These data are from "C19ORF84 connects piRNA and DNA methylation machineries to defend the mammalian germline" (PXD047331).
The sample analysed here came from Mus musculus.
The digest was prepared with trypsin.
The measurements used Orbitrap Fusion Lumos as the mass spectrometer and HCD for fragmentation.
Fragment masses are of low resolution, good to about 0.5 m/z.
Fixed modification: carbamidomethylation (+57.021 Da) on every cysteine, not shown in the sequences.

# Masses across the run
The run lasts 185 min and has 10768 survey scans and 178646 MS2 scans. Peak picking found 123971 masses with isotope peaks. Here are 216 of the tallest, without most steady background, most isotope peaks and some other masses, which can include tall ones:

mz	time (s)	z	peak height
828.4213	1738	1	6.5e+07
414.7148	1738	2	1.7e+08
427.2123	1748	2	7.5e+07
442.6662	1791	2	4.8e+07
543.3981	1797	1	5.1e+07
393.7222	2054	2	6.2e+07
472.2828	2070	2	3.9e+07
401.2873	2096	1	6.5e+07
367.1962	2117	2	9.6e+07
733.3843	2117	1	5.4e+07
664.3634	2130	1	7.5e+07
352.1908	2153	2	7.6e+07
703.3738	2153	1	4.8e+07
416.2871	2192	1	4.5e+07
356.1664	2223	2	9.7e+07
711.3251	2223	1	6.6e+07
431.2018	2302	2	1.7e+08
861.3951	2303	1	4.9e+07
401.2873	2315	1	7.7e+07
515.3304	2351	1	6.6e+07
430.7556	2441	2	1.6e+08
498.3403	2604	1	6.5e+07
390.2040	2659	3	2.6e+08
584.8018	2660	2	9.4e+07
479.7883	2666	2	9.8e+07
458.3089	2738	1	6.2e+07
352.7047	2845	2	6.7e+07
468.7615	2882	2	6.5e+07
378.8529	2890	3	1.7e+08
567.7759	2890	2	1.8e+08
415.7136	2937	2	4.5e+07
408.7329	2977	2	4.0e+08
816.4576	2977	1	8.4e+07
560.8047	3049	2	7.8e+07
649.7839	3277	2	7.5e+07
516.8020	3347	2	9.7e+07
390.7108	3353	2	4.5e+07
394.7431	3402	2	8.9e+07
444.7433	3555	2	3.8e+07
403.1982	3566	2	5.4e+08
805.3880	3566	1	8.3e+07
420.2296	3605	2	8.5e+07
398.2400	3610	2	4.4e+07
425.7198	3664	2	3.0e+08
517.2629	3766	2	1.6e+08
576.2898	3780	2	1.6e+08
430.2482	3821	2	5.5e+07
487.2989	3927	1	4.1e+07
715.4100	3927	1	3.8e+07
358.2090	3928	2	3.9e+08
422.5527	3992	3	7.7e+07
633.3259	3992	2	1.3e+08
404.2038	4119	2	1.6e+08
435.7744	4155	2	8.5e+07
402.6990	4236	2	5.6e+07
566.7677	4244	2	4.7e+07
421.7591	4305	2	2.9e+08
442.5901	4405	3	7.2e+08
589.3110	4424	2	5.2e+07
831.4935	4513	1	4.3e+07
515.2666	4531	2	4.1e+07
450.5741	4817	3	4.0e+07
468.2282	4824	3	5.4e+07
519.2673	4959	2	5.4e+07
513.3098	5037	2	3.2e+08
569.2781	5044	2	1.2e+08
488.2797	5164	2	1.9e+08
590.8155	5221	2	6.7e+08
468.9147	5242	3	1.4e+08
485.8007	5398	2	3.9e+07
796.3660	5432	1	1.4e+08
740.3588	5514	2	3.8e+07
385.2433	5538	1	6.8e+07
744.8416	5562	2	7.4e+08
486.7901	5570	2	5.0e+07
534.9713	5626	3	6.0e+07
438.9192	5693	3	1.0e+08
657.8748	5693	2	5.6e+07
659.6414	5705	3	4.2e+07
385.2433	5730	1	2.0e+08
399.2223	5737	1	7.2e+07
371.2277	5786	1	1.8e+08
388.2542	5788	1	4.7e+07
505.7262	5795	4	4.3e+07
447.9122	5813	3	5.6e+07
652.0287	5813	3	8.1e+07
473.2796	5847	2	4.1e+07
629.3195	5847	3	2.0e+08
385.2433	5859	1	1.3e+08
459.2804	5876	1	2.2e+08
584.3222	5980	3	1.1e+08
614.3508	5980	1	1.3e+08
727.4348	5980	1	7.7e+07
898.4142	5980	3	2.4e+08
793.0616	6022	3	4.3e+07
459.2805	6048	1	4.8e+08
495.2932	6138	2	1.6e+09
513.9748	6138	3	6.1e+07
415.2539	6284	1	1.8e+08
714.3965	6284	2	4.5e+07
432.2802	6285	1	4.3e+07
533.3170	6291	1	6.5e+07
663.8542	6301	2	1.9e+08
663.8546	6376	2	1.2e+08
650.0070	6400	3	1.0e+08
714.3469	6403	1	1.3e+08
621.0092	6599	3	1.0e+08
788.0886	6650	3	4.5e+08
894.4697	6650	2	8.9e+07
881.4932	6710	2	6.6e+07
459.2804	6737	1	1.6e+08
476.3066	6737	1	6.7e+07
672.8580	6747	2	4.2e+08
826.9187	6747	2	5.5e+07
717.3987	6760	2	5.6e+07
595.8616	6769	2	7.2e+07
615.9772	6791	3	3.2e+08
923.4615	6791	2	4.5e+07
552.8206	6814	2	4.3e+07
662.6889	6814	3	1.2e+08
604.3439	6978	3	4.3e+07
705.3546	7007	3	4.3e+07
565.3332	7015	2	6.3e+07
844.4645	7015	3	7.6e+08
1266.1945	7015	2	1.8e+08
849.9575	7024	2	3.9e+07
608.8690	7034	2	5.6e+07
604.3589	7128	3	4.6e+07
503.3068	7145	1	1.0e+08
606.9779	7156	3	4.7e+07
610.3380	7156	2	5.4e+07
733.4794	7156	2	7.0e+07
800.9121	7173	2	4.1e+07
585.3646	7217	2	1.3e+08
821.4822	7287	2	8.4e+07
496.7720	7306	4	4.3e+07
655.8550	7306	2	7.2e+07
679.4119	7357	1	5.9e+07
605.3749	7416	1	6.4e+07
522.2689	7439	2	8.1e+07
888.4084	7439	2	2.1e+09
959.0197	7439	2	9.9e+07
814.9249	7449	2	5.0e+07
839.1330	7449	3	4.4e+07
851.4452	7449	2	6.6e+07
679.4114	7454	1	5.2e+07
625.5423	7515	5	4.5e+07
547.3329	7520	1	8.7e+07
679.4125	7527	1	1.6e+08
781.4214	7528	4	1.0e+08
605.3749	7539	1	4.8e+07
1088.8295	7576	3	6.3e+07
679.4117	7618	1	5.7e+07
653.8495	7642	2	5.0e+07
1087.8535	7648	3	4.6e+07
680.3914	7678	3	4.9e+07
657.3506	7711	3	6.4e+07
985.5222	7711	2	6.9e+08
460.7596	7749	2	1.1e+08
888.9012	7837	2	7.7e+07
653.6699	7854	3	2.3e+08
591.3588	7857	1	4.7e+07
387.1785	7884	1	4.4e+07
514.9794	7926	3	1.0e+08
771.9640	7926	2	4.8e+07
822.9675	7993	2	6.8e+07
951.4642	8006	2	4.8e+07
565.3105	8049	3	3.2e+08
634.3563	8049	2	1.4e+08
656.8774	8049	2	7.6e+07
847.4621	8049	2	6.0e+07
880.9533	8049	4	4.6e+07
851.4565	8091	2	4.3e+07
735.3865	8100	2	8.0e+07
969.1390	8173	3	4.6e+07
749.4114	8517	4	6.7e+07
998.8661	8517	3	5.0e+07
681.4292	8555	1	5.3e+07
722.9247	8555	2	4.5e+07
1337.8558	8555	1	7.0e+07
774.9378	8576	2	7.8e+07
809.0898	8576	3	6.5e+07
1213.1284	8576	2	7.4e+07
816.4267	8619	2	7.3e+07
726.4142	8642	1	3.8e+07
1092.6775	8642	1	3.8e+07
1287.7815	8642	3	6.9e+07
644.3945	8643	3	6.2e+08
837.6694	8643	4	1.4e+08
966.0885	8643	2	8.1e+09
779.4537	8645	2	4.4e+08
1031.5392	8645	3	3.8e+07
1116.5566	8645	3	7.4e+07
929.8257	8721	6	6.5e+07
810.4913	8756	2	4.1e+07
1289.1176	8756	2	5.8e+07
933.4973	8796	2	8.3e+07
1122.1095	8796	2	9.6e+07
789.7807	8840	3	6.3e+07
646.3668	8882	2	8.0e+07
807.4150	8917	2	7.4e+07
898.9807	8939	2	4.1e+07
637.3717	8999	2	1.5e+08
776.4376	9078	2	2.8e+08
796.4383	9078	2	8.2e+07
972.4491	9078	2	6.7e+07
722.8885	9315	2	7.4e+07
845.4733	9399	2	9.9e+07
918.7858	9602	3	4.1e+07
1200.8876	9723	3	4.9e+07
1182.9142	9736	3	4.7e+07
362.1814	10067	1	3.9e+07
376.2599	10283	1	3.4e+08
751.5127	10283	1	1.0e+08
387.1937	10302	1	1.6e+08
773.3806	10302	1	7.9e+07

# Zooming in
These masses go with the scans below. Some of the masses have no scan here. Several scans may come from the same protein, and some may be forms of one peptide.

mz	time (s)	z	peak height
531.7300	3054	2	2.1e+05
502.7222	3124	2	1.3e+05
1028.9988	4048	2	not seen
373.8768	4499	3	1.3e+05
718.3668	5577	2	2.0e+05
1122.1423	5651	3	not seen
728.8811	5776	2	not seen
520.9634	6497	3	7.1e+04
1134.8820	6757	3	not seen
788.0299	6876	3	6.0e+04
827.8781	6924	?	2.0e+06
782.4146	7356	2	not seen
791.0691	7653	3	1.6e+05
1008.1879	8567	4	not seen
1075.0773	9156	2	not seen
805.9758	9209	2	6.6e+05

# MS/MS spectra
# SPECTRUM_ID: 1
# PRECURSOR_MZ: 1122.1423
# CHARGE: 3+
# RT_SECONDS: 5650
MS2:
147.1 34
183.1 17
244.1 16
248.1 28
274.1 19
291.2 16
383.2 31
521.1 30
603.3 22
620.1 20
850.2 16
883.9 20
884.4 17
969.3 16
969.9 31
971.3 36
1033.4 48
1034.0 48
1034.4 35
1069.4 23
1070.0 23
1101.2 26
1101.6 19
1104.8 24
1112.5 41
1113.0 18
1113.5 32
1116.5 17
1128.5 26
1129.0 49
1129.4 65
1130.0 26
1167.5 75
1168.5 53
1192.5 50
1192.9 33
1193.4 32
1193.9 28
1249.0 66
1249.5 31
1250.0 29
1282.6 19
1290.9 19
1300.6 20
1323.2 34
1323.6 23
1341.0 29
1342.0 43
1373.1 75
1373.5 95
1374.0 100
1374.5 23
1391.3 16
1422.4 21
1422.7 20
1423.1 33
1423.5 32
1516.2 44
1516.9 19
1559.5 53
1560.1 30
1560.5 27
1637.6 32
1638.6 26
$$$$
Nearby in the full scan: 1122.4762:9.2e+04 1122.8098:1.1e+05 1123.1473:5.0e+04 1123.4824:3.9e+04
Match: SCSGEVTM[+15.9949]LCSAGAGDKPEEDPVSSEESTGFK, 0.99
Source protein: PWWP domain-containing DNA repair factor 3A (Pwwp3a, Q6DID5)
Peaks accounted for:
y1 147.1
b2 248.1
b5 521.1
b6 620.1
b8-H2O 850.2
y16++ 883.9
y8 884.4
y18++ 969.9
y9 971.3
y20++ 1033.4
y21++ 1069.4
y22++ 1112.5
precursor-H2O+++ 1116.5
y11 1167.5
y11 13C 1168.5
y23++ 1192.5
y24++ 1249.0
y12 1282.6
y26++ 1373.5
y27++ 1423.1
y30++ 1559.5
y15 1637.6
y15 13C 1638.6

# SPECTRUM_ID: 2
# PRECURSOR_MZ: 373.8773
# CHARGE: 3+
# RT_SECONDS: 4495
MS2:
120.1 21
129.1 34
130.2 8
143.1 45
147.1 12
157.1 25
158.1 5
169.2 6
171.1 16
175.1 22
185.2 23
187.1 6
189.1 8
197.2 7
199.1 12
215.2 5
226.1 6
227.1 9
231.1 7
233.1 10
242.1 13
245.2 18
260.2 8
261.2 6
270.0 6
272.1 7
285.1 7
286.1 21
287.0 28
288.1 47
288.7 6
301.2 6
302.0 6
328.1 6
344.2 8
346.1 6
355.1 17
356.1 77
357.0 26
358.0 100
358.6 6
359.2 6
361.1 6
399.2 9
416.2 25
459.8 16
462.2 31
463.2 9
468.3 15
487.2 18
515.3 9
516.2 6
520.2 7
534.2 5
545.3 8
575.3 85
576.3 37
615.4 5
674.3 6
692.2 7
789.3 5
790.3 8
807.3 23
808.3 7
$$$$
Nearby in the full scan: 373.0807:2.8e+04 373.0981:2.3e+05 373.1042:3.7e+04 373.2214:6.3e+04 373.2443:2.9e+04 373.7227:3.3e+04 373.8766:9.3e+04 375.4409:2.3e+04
Match: ALKDFEQLR, 0.99
Source protein: U3 small nucleolar RNA-associated protein 14 homolog A (Utp14a, Q640M1)
Peaks accounted for:
Imm-F 120.1
a2 or b3++ 157.1
y1 175.1
b2 185.2
y2 288.1
y3-NH3 399.2
y3 416.2
y7++ 468.3
y4 545.3
b5 575.3
b5 13C 576.3
y5-H2O 674.3
y5 692.2
y6-H2O 789.3
y6-NH3 790.3
y6 807.3
y6 13C 808.3

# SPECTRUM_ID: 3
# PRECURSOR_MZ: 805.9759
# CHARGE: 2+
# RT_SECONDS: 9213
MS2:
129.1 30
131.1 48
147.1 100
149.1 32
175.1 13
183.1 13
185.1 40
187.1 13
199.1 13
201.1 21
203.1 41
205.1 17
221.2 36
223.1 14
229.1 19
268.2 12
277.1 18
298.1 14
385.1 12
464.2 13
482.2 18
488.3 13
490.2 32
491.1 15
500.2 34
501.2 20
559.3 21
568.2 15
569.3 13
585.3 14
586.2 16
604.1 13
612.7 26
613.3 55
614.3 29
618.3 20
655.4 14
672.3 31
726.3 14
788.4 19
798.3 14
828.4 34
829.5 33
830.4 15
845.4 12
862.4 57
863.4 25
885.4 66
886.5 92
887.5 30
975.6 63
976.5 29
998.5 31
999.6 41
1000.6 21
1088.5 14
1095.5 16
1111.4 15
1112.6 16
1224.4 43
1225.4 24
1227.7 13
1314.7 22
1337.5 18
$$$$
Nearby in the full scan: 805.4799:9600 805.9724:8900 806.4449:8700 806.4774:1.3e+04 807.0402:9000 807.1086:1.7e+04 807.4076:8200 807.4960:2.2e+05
Match: LALSDLLGPLKPSSSL, 0.99
Source protein: U3 small nucleolar RNA-associated protein 14 homolog A (Utp14a, Q640M1)
Peaks accounted for:
b2 185.1
y2-H2O 201.1
b3 298.1
b4 385.1
b5-H2O 482.2
y5 490.2
y5 13C 491.1
b5 500.2
a6 585.3
b6 613.3
b6 13C 614.3
y6 618.3
b7 726.3
y8 828.4
b9-H2O 862.4
b9-H2O 13C 863.4
y9 885.4
b10-H2O 975.6
b10-H2O 13C 976.5
y10 998.5

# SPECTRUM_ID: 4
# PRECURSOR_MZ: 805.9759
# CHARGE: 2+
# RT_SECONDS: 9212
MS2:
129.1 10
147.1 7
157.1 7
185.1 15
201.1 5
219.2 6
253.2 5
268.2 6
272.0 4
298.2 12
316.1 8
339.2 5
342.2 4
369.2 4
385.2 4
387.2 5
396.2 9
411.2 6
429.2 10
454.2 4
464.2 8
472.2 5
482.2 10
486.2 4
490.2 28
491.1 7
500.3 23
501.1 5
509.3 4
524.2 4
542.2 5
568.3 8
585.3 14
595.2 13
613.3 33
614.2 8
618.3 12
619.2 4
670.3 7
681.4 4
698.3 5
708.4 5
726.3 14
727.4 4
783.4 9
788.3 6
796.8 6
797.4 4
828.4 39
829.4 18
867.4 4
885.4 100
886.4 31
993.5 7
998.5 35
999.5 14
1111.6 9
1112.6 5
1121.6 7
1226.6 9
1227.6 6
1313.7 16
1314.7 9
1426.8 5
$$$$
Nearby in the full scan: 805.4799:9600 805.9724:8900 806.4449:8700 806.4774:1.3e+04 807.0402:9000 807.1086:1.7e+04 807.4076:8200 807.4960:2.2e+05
The same precursor as scan 3 and at about the same time. Recurring here: scan 3's b5, b6, b7, y5, y6, y8, y9 and y10.
Match: LALSDLLGPLKPSSSL, 0.99
Source protein: U3 small nucleolar RNA-associated protein 14 homolog A (Utp14a, Q640M1)
Peaks accounted for:
a2 157.1
b2 185.1
y2-H2O 201.1
y2 219.2
b3 298.2
b4 385.2
b5-H2O 482.2
y5 490.2
y5 13C 491.1
b5 500.3
b5 13C 501.1
a6 585.3
b6-H2O 595.2
b6 613.3
b6 13C 614.2
y6 618.3
y6 13C 619.2
a7 698.3
b7-H2O 708.4
b7 726.3
b7 13C 727.4
b8 783.4
precursor-H2O++ 796.8
y8 828.4
y8 13C 829.4
y9-H2O 867.4
y9 885.4
y9 13C 886.4
b10 993.5
y10 998.5
y10 13C 999.5
y11 1111.6
y11 13C 1112.6
b11 1121.6
y12 1226.6
y12 13C 1227.6
y13 1313.7
y13 13C 1314.7
y14 1426.8

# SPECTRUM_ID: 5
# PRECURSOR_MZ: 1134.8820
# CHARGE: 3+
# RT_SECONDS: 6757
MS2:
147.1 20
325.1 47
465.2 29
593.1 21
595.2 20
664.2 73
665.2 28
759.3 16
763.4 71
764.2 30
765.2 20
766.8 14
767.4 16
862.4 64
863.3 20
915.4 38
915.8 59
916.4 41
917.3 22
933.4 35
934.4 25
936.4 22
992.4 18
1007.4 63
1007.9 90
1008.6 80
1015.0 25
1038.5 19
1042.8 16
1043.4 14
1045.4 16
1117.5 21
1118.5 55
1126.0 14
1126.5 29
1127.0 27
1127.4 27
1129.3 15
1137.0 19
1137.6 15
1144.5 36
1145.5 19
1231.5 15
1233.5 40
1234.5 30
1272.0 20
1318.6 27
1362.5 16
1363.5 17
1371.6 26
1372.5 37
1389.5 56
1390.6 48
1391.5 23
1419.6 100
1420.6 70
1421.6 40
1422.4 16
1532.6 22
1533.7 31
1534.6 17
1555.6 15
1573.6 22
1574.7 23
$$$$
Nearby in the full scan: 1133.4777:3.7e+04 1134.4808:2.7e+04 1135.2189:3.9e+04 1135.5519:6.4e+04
Match: EKTDADVASQVSSAPSPSLLGEDGQAVVAQCASK, 0.99
Source protein: PWWP domain-containing DNA repair factor 3A (Pwwp3a, Q6DID5)
Peaks accounted for:
y1 147.1
y4 465.2
y5 593.1
y6 664.2
y6 13C 665.2
b7 759.3
y7 763.4
y7 13C 764.2
y15++ 766.8
y8 862.4
y8 13C 863.3
y18++ 915.8
y9 933.4
y9 13C 934.4
b19++ 936.4
b20++ 992.4
y20++ 1007.9
y21++ 1042.8
b10 1045.4
y11 1118.5
b11-H2O 1126.5
b11 1144.5
b11 13C 1145.5
b12 1231.5
y12 1233.5
y12 13C 1234.5
b13 1318.6
y13 1362.5
b14-H2O 1371.6
y28++ or b14-NH3 1372.5
b14 1389.5
b14 13C 1390.6
y14 1419.6
y14 13C 1420.6
y15 1532.6
b16-H2O 1555.6
b16 1573.6
b16 13C 1574.7

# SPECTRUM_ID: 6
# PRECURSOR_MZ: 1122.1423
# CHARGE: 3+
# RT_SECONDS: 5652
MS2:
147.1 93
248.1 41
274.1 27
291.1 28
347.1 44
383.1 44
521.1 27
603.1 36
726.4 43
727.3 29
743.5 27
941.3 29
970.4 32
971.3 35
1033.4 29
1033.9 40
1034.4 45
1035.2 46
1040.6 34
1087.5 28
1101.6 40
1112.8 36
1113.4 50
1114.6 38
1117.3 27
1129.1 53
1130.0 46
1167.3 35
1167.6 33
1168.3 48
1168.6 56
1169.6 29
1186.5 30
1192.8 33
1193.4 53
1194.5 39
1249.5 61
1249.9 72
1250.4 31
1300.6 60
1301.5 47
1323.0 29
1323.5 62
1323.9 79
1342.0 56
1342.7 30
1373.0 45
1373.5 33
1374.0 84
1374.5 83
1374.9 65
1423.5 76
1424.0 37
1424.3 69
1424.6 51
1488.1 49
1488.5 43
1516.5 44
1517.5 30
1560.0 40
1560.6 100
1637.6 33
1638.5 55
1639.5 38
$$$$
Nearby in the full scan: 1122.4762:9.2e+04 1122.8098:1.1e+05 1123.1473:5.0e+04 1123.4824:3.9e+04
The same precursor as scan 1 and at about the same time. Recurring here: scan 1's y9, y11, y15, y20++, y22++, y23++, y24++ and y26++.
Match: SCSGEVTM[+15.9949]LCSAGAGDKPEEDPVSSEESTGFK, 0.90
Source protein: PWWP domain-containing DNA repair factor 3A (Pwwp3a, Q6DID5)
Peaks accounted for:
y1 147.1
b2 248.1
b5 521.1
y17++ 941.3
y9 971.3
y20++ 1033.9
y31-H2O+++ or y31-NH3+++ 1087.5
y22++ 1112.8
y11 1167.6
y23++ 1192.8
y24++ 1249.5
y25++ 1323.0
y26++ 1373.0
y15 1637.6

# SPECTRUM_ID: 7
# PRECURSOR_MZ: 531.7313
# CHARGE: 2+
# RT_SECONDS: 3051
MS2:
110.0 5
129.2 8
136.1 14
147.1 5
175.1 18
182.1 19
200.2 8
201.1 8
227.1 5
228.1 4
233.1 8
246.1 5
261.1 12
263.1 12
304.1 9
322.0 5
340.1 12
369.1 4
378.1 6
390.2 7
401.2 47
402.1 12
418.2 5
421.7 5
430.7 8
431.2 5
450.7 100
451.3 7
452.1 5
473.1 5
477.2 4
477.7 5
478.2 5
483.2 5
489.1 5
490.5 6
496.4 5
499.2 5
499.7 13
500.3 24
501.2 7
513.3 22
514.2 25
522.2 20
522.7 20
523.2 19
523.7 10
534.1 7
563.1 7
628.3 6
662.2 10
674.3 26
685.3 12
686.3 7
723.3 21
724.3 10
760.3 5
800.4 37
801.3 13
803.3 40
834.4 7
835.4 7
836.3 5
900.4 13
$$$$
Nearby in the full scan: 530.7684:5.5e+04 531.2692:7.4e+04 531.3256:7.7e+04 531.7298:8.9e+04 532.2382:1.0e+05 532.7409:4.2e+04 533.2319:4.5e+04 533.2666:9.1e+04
Match: DM[+15.9949]DGQVPER, 0.99
Source protein: PWWP domain-containing DNA repair factor 3A (Pwwp3a, Q6DID5)
Peaks accounted for:
y1 175.1
b2 263.1
y2 304.1
b3 378.1
y3 401.2
y3 13C 402.1
y4-NH3 483.2
y4 500.3
y4 13C 501.2
precursor-H2O++ 522.7
b5 563.1
y5 628.3
b6 662.2
y6 685.3
y7 800.4
y7 13C 801.3

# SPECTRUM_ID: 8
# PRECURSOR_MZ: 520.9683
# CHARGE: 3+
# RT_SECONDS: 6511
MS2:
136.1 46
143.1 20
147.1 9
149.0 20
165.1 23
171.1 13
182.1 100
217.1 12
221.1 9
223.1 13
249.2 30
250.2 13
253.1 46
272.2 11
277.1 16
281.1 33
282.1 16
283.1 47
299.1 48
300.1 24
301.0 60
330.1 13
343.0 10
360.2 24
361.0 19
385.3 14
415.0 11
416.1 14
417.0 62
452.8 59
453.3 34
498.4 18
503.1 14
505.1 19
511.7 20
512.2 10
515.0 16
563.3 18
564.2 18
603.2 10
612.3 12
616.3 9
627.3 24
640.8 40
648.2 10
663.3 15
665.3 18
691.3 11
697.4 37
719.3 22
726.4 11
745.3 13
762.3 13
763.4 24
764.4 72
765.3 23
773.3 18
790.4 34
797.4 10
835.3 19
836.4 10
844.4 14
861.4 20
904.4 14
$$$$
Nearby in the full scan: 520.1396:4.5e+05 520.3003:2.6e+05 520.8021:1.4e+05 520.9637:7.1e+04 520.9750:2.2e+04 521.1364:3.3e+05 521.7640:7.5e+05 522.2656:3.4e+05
Match: unknown

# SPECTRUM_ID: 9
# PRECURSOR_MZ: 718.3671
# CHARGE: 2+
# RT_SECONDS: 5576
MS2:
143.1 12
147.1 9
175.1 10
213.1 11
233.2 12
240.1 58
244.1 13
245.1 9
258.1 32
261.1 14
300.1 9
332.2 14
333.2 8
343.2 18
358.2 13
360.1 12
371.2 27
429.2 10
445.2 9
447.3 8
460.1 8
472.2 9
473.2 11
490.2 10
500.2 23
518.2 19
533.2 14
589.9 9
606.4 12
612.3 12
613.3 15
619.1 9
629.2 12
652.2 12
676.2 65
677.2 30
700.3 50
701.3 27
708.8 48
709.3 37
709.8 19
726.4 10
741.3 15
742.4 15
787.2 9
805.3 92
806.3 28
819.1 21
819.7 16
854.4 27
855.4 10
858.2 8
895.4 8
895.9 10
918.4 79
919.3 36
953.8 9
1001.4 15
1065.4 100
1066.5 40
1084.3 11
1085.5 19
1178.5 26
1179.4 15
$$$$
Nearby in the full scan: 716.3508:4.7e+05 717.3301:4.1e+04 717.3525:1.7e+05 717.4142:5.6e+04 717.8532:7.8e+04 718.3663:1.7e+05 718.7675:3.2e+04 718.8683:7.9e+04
Match: ASVLFIEGNM[+15.9949]NPK, 0.99
Source protein: PWWP domain-containing DNA repair factor 3A (Pwwp3a, Q6DID5)
Peaks accounted for:
y1 147.1
b3-H2O 240.1
y2 244.1
b3 258.1
a4 343.2
y3 358.2
b4 371.2
a5 490.2
b5-H2O 500.2
b5 518.2
y9++ 533.2
y10++ 589.9
b6-H2O 613.3
y5 619.1
y6 676.2
y6 13C 677.2
precursor-H2O++ 709.3
b7-H2O 742.4
y7-H2O 787.2
y7 805.3
y7 13C 806.3
y8 918.4
y8 13C 919.3
y9 1065.4
y9 13C 1066.5
y10 1178.5
y10 13C 1179.4

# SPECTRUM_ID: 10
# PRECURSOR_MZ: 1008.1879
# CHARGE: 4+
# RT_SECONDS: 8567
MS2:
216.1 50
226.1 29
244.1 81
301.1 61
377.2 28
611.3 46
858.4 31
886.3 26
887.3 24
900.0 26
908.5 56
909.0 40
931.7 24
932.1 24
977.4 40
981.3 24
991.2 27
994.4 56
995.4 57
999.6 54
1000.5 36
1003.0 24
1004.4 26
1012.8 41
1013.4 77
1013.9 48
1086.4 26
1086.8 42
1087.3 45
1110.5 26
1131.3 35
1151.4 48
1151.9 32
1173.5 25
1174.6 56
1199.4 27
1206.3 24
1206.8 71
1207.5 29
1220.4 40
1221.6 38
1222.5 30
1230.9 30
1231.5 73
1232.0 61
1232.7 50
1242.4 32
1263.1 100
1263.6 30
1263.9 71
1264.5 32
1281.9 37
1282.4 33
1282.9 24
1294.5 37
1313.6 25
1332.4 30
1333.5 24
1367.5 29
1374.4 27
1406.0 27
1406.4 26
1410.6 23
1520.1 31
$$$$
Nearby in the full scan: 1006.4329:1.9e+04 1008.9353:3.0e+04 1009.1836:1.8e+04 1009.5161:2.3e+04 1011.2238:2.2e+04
Match: NEGIDLTHNPEFTTCEFYM[+15.9949]AYADYHDLM[+15.9949]EITEK, 0.99
Source protein: Lysine--tRNA ligase (Kars1, Q99MN1)
Peaks accounted for:
a2 216.1
b2-H2O 226.1
b2 244.1
b3 301.1
y3 377.2
y8 or b9 994.4
y17++ 1086.8
y9 1131.3
y18++ 1151.4
y29+++ 1206.3
b11 1220.4
b11 13C 1221.6
y19++ 1231.5
y31+++ 1263.1
y20++ 1281.9
y10 1294.5
y21++ 1332.4
b12 1367.5
y22++ 1406.0

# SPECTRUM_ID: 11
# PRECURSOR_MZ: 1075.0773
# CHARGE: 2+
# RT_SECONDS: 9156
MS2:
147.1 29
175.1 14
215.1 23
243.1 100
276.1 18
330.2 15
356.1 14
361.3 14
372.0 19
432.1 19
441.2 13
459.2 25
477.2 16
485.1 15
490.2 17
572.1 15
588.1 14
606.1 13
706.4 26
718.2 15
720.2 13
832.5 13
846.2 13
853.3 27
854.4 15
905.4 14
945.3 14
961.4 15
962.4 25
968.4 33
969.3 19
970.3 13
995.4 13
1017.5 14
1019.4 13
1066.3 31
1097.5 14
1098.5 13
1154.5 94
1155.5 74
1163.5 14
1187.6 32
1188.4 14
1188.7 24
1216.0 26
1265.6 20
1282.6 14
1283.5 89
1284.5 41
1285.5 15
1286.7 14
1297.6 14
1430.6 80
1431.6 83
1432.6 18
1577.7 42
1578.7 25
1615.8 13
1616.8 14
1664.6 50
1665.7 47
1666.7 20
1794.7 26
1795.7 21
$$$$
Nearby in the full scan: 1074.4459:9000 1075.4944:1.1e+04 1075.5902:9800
Match: GPDTYNSQVLIESTVIALTK, 0.90
Source protein: Neurofibromin (Nf1, Q04690)
Peaks accounted for:
y1 147.1
y3 361.3
y4 432.1
b7-NH3 718.2
y8 832.5
b8-NH3 846.2
b9-NH3 945.3
y9 961.4
b9 962.4
precursor-H2O++ 1066.3
y11 1187.6
y15 1615.8
y15 13C 1616.8

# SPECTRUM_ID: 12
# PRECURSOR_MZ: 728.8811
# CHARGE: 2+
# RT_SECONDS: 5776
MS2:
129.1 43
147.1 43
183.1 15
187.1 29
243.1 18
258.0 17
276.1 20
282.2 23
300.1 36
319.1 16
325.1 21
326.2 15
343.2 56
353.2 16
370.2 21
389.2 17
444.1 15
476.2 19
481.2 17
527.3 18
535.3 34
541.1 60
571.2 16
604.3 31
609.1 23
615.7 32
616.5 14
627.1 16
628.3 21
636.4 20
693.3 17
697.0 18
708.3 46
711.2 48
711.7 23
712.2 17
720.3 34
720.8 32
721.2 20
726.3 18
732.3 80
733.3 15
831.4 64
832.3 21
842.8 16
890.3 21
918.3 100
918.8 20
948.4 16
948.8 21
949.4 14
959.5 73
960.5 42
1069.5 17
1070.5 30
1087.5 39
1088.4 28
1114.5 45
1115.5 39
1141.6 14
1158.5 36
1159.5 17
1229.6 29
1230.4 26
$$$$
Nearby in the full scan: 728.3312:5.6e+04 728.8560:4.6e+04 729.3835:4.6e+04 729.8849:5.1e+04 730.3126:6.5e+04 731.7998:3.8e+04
Match: KVDPDAALEELEK, 0.99
Source protein: U3 small nucleolar RNA-associated protein 14 homolog A (Utp14a, Q640M1)
Peaks accounted for:
y1-H2O 129.1
y1 147.1
y2-H2O 258.0
y2 276.1
b3-H2O 325.1
b3 343.2
y3 389.2
a5 527.3
y11++ 615.7
precursor-H2O++ 720.3
y7 831.4
y7 13C 832.3
y10 1114.5
y10 13C 1115.5
y11 1229.6

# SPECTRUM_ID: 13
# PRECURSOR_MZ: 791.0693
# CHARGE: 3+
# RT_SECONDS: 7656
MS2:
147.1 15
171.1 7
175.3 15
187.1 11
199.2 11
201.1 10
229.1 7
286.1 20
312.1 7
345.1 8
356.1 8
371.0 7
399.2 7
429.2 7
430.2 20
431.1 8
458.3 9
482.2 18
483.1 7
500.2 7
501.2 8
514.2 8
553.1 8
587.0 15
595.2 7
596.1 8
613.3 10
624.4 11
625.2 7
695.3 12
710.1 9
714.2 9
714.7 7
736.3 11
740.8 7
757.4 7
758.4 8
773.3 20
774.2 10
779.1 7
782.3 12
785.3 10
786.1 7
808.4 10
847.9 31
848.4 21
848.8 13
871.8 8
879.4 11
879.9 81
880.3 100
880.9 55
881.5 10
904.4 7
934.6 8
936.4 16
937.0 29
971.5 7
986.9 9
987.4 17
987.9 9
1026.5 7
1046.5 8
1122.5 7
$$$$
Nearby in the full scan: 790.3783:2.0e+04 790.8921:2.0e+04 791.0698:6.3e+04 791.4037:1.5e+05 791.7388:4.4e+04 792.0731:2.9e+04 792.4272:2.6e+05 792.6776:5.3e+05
Match: AVDLTLPGWGEWGGM[+15.9949]NLKPSAR, 0.90
Source protein: U3 small nucleolar RNA-associated protein 14 homolog A (Utp14a, Q640M1)
Peaks accounted for:
b2 171.1
y1 175.3
y2-NH3 229.1
b3 286.1
b4 399.2
y4 430.2
y4 13C 431.1
b5-H2O 482.2
b5-H2O 13C 483.1
b5 500.2
y16+++ 587.0
b6-H2O 595.2
b6 613.3
y13++ or b7 710.1
y16++ 880.3
y17++ 936.4
y18++ 987.4
y10 1046.5

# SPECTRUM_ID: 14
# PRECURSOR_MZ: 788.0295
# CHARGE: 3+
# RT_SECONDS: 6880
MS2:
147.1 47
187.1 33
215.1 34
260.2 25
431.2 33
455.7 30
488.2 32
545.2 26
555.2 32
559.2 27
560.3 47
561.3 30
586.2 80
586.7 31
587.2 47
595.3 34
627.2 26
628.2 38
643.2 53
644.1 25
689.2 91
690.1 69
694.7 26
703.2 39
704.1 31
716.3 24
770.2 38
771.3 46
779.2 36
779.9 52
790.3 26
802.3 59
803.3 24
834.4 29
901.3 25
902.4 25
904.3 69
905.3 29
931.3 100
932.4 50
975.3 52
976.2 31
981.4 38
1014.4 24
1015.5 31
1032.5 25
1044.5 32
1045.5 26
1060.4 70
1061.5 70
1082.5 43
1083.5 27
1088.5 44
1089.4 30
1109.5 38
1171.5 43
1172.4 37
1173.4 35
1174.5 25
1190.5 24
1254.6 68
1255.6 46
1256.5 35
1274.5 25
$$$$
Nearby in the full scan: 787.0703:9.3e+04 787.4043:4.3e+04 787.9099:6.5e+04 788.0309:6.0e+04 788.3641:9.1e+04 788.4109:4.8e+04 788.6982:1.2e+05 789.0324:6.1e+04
Match: PAASAM[+15.9949]DEDALTLEELEEQQR, 0.90
Peaks accounted for:
y3 431.2
b10++ 488.2
b6 545.2
y4 560.3
b12-H2O++ 586.2
b12++ 595.3
y5 689.2
y11++ 694.7
b14++ 716.3
b8-H2O 771.3
y6 802.3
y6 13C 803.3
b17++ 902.4
b9 904.3
b9 13C 905.3
y7 931.3
y7 13C 932.4
b10 975.3
b10 13C 976.2
y8 1060.4
b11 1088.5
b11 13C 1089.4
y10 1274.5

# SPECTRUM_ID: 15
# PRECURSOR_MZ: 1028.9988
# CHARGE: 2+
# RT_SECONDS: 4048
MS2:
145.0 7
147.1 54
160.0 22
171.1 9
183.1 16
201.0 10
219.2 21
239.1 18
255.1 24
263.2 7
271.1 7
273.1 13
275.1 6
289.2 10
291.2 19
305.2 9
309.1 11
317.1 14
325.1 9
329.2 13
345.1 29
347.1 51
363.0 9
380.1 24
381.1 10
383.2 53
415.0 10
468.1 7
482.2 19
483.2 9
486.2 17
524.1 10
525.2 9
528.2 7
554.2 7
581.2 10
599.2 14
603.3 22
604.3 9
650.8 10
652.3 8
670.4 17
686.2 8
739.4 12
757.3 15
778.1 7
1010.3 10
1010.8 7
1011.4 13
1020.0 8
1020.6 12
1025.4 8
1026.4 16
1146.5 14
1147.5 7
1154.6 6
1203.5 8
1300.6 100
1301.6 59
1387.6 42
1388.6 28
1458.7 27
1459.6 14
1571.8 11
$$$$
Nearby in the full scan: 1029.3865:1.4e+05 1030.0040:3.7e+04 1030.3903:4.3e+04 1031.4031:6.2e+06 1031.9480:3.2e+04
Match: AASGGAALASPGPGSGSGTPTGSGGK, 0.90
Source protein: Ras-interacting protein 1 (Rasip1, Q3U0S6)
Peaks accounted for:
y1 147.1
b6 415.0
b7-H2O 468.1
b7 486.2
b8-H2O 581.2
b8 599.2
y7 603.3
y7 13C 604.3
y16++ 650.8
b9-H2O 652.3
b9 670.4
y8-H2O 686.2
b10-H2O 739.4
b10 757.3
precursor-H2O++ 1020.0
y14 1146.5
y14 13C 1147.5
y15 1203.5
y16 1300.6
y16 13C 1301.6
y17 1387.6
y17 13C 1388.6
y18 1458.7
y18 13C 1459.6
y19 1571.8

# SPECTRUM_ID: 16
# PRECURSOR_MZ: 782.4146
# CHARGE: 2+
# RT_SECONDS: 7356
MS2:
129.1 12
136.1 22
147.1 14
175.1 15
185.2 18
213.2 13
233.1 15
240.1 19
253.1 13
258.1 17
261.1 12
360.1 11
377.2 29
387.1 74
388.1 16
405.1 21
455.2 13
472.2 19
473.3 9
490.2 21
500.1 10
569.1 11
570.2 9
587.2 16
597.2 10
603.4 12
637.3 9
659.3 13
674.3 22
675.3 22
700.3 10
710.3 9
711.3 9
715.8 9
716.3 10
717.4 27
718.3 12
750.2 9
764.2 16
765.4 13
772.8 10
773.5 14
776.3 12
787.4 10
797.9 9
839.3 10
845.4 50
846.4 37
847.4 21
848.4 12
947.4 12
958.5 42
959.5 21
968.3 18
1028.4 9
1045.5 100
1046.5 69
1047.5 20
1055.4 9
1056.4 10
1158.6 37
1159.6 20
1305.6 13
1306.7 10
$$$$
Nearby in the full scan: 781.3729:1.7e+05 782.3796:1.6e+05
Match: EQM[+15.9949]ISLQNLLTTR as its M+1 isotope, 0.99
Source protein: U3 small nucleolar RNA-associated protein 14 homolog A (Utp14a, Q640M1)
Peaks accounted for:
y1 175.1
b2-H2O 240.1
b2 258.1
y3-NH3 360.1
y3 377.2
b3-H2O 387.1
b3 405.1
y4-H2O 472.2
y4 490.2
b4-H2O 500.1
b5-H2O 587.2
y5 603.4
b6-H2O 700.3
y6 717.4
precursor-H2O++ 772.8
y7 845.4
y8 958.5
y8 13C 959.5
y9 1045.5
y9 13C 1046.5
b9-H2O 1055.4
b9-NH3 1056.4
y10 1158.6
y10 13C 1159.6
y11 1305.6
y11 13C 1306.7

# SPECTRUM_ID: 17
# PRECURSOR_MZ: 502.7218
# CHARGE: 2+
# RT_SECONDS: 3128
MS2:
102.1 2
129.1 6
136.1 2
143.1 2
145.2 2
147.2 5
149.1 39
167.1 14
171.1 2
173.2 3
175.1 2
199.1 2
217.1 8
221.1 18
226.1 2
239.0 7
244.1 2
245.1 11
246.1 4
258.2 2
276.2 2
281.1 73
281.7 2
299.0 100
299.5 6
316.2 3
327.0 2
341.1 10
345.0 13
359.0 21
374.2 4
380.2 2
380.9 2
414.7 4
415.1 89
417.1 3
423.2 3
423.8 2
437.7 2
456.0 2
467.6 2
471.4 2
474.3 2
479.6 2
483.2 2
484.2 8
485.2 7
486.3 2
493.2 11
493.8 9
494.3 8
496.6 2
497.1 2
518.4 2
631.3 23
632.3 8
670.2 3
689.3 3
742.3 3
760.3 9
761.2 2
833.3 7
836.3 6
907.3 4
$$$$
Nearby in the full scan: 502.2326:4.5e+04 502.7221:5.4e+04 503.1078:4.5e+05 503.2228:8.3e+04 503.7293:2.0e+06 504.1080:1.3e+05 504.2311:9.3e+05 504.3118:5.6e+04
Match: DEEPCAGVK, 0.90
Source protein: PWWP domain-containing DNA repair factor 3A (Pwwp3a, Q6DID5)
Peaks accounted for:
y1-H2O 129.1
y1 147.2
a2 217.1
b2 245.1
y7++ 380.9
precursor-H2O++ 493.8
y6 or b5 631.3
y7 760.3
y7 13C 761.2

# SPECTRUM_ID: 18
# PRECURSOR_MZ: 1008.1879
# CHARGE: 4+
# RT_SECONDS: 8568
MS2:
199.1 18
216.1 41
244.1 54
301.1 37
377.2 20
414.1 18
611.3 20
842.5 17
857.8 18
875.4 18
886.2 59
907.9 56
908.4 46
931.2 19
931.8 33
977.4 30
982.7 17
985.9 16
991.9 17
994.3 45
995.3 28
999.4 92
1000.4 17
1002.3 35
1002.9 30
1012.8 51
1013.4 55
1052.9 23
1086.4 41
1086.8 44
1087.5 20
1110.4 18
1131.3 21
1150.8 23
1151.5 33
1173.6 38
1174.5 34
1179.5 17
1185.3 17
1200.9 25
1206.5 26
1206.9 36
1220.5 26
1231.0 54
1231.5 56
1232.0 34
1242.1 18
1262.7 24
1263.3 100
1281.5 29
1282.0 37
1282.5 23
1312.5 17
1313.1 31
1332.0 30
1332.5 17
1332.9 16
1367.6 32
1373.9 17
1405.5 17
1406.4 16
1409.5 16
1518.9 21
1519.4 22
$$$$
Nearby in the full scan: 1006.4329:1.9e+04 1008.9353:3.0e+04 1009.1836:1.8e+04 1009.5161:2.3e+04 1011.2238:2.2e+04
The same precursor as scan 10 and at about the same time. Recurring here: that scan's y3, y17++, y18++, y19++, y20++, y21++, y22++ and y29+++.
Match: NEGIDLTHNPEFTTCEFYM[+15.9949]AYADYHDLM[+15.9949]EITEK, 0.99
Source protein: Lysine--tRNA ligase (Kars1, Q99MN1)
Peaks accounted for:
a2 216.1
b2 244.1
b3 301.1
y3 377.2
b4 414.1
b11++ 611.3
y14++ 857.8
b9-NH3 or y8-NH3 977.4
b9 or y8 994.3
y17++ 1086.8
y18++ 1151.5
y29+++ 1206.5
b11 1220.5
y19++ 1231.5
y20++ 1282.0
y21++ 1332.0
b12 1367.6
y22++ 1405.5
y11 1409.5
y24++ or b25++ 1518.9

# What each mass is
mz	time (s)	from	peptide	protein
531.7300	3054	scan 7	DM[+15.9949]DGQVPER	Pwwp3a
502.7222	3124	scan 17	DEEPCAGVK	Pwwp3a
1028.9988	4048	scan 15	AASGGAALASPGPGSGSGTPTGSGGK	Rasip1
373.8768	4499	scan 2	ALKDFEQLR	Utp14a
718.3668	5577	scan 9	ASVLFIEGNM[+15.9949]NPK	Pwwp3a
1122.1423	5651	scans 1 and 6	SCSGEVTM[+15.9949]LCSAGAGDKPEEDPVSSEESTGFK	Pwwp3a
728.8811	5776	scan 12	KVDPDAALEELEK	Utp14a
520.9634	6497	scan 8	unknown	-
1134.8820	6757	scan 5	EKTDADVASQVSSAPSPSLLGEDGQAVVAQCASK	Pwwp3a
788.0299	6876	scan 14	PAASAM[+15.9949]DEDALTLEELEEQQR	-
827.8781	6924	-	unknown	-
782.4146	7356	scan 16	EQM[+15.9949]ISLQNLLTTR as its M+1 isotope	Utp14a
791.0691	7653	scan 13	AVDLTLPGWGEWGGM[+15.9949]NLKPSAR	Utp14a
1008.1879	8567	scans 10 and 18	NEGIDLTHNPEFTTCEFYM[+15.9949]AYADYHDLM[+15.9949]EITEK	Kars1
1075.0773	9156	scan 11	GPDTYNSQVLIESTVIALTK	Nf1
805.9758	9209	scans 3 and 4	LALSDLLGPLKPSSSL	Utp14a

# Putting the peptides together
- Scans 1, 5, 6, 7, 9 and 17: 5 peptides of PWWP domain-containing DNA repair factor 3A (Pwwp3a, Q6DID5). These scans cover residues 121-154, 260-268, 322-353, 411-423 and 610-618 of its 682 residues.
- Scans 2, 3, 4, 12, 13 and 16: 5 peptides of U3 small nucleolar RNA-associated protein 14 homolog A (Utp14a, Q640M1). These scans cover residues 85-100, 264-285, 552-564 and 620-641 of its 767 residues.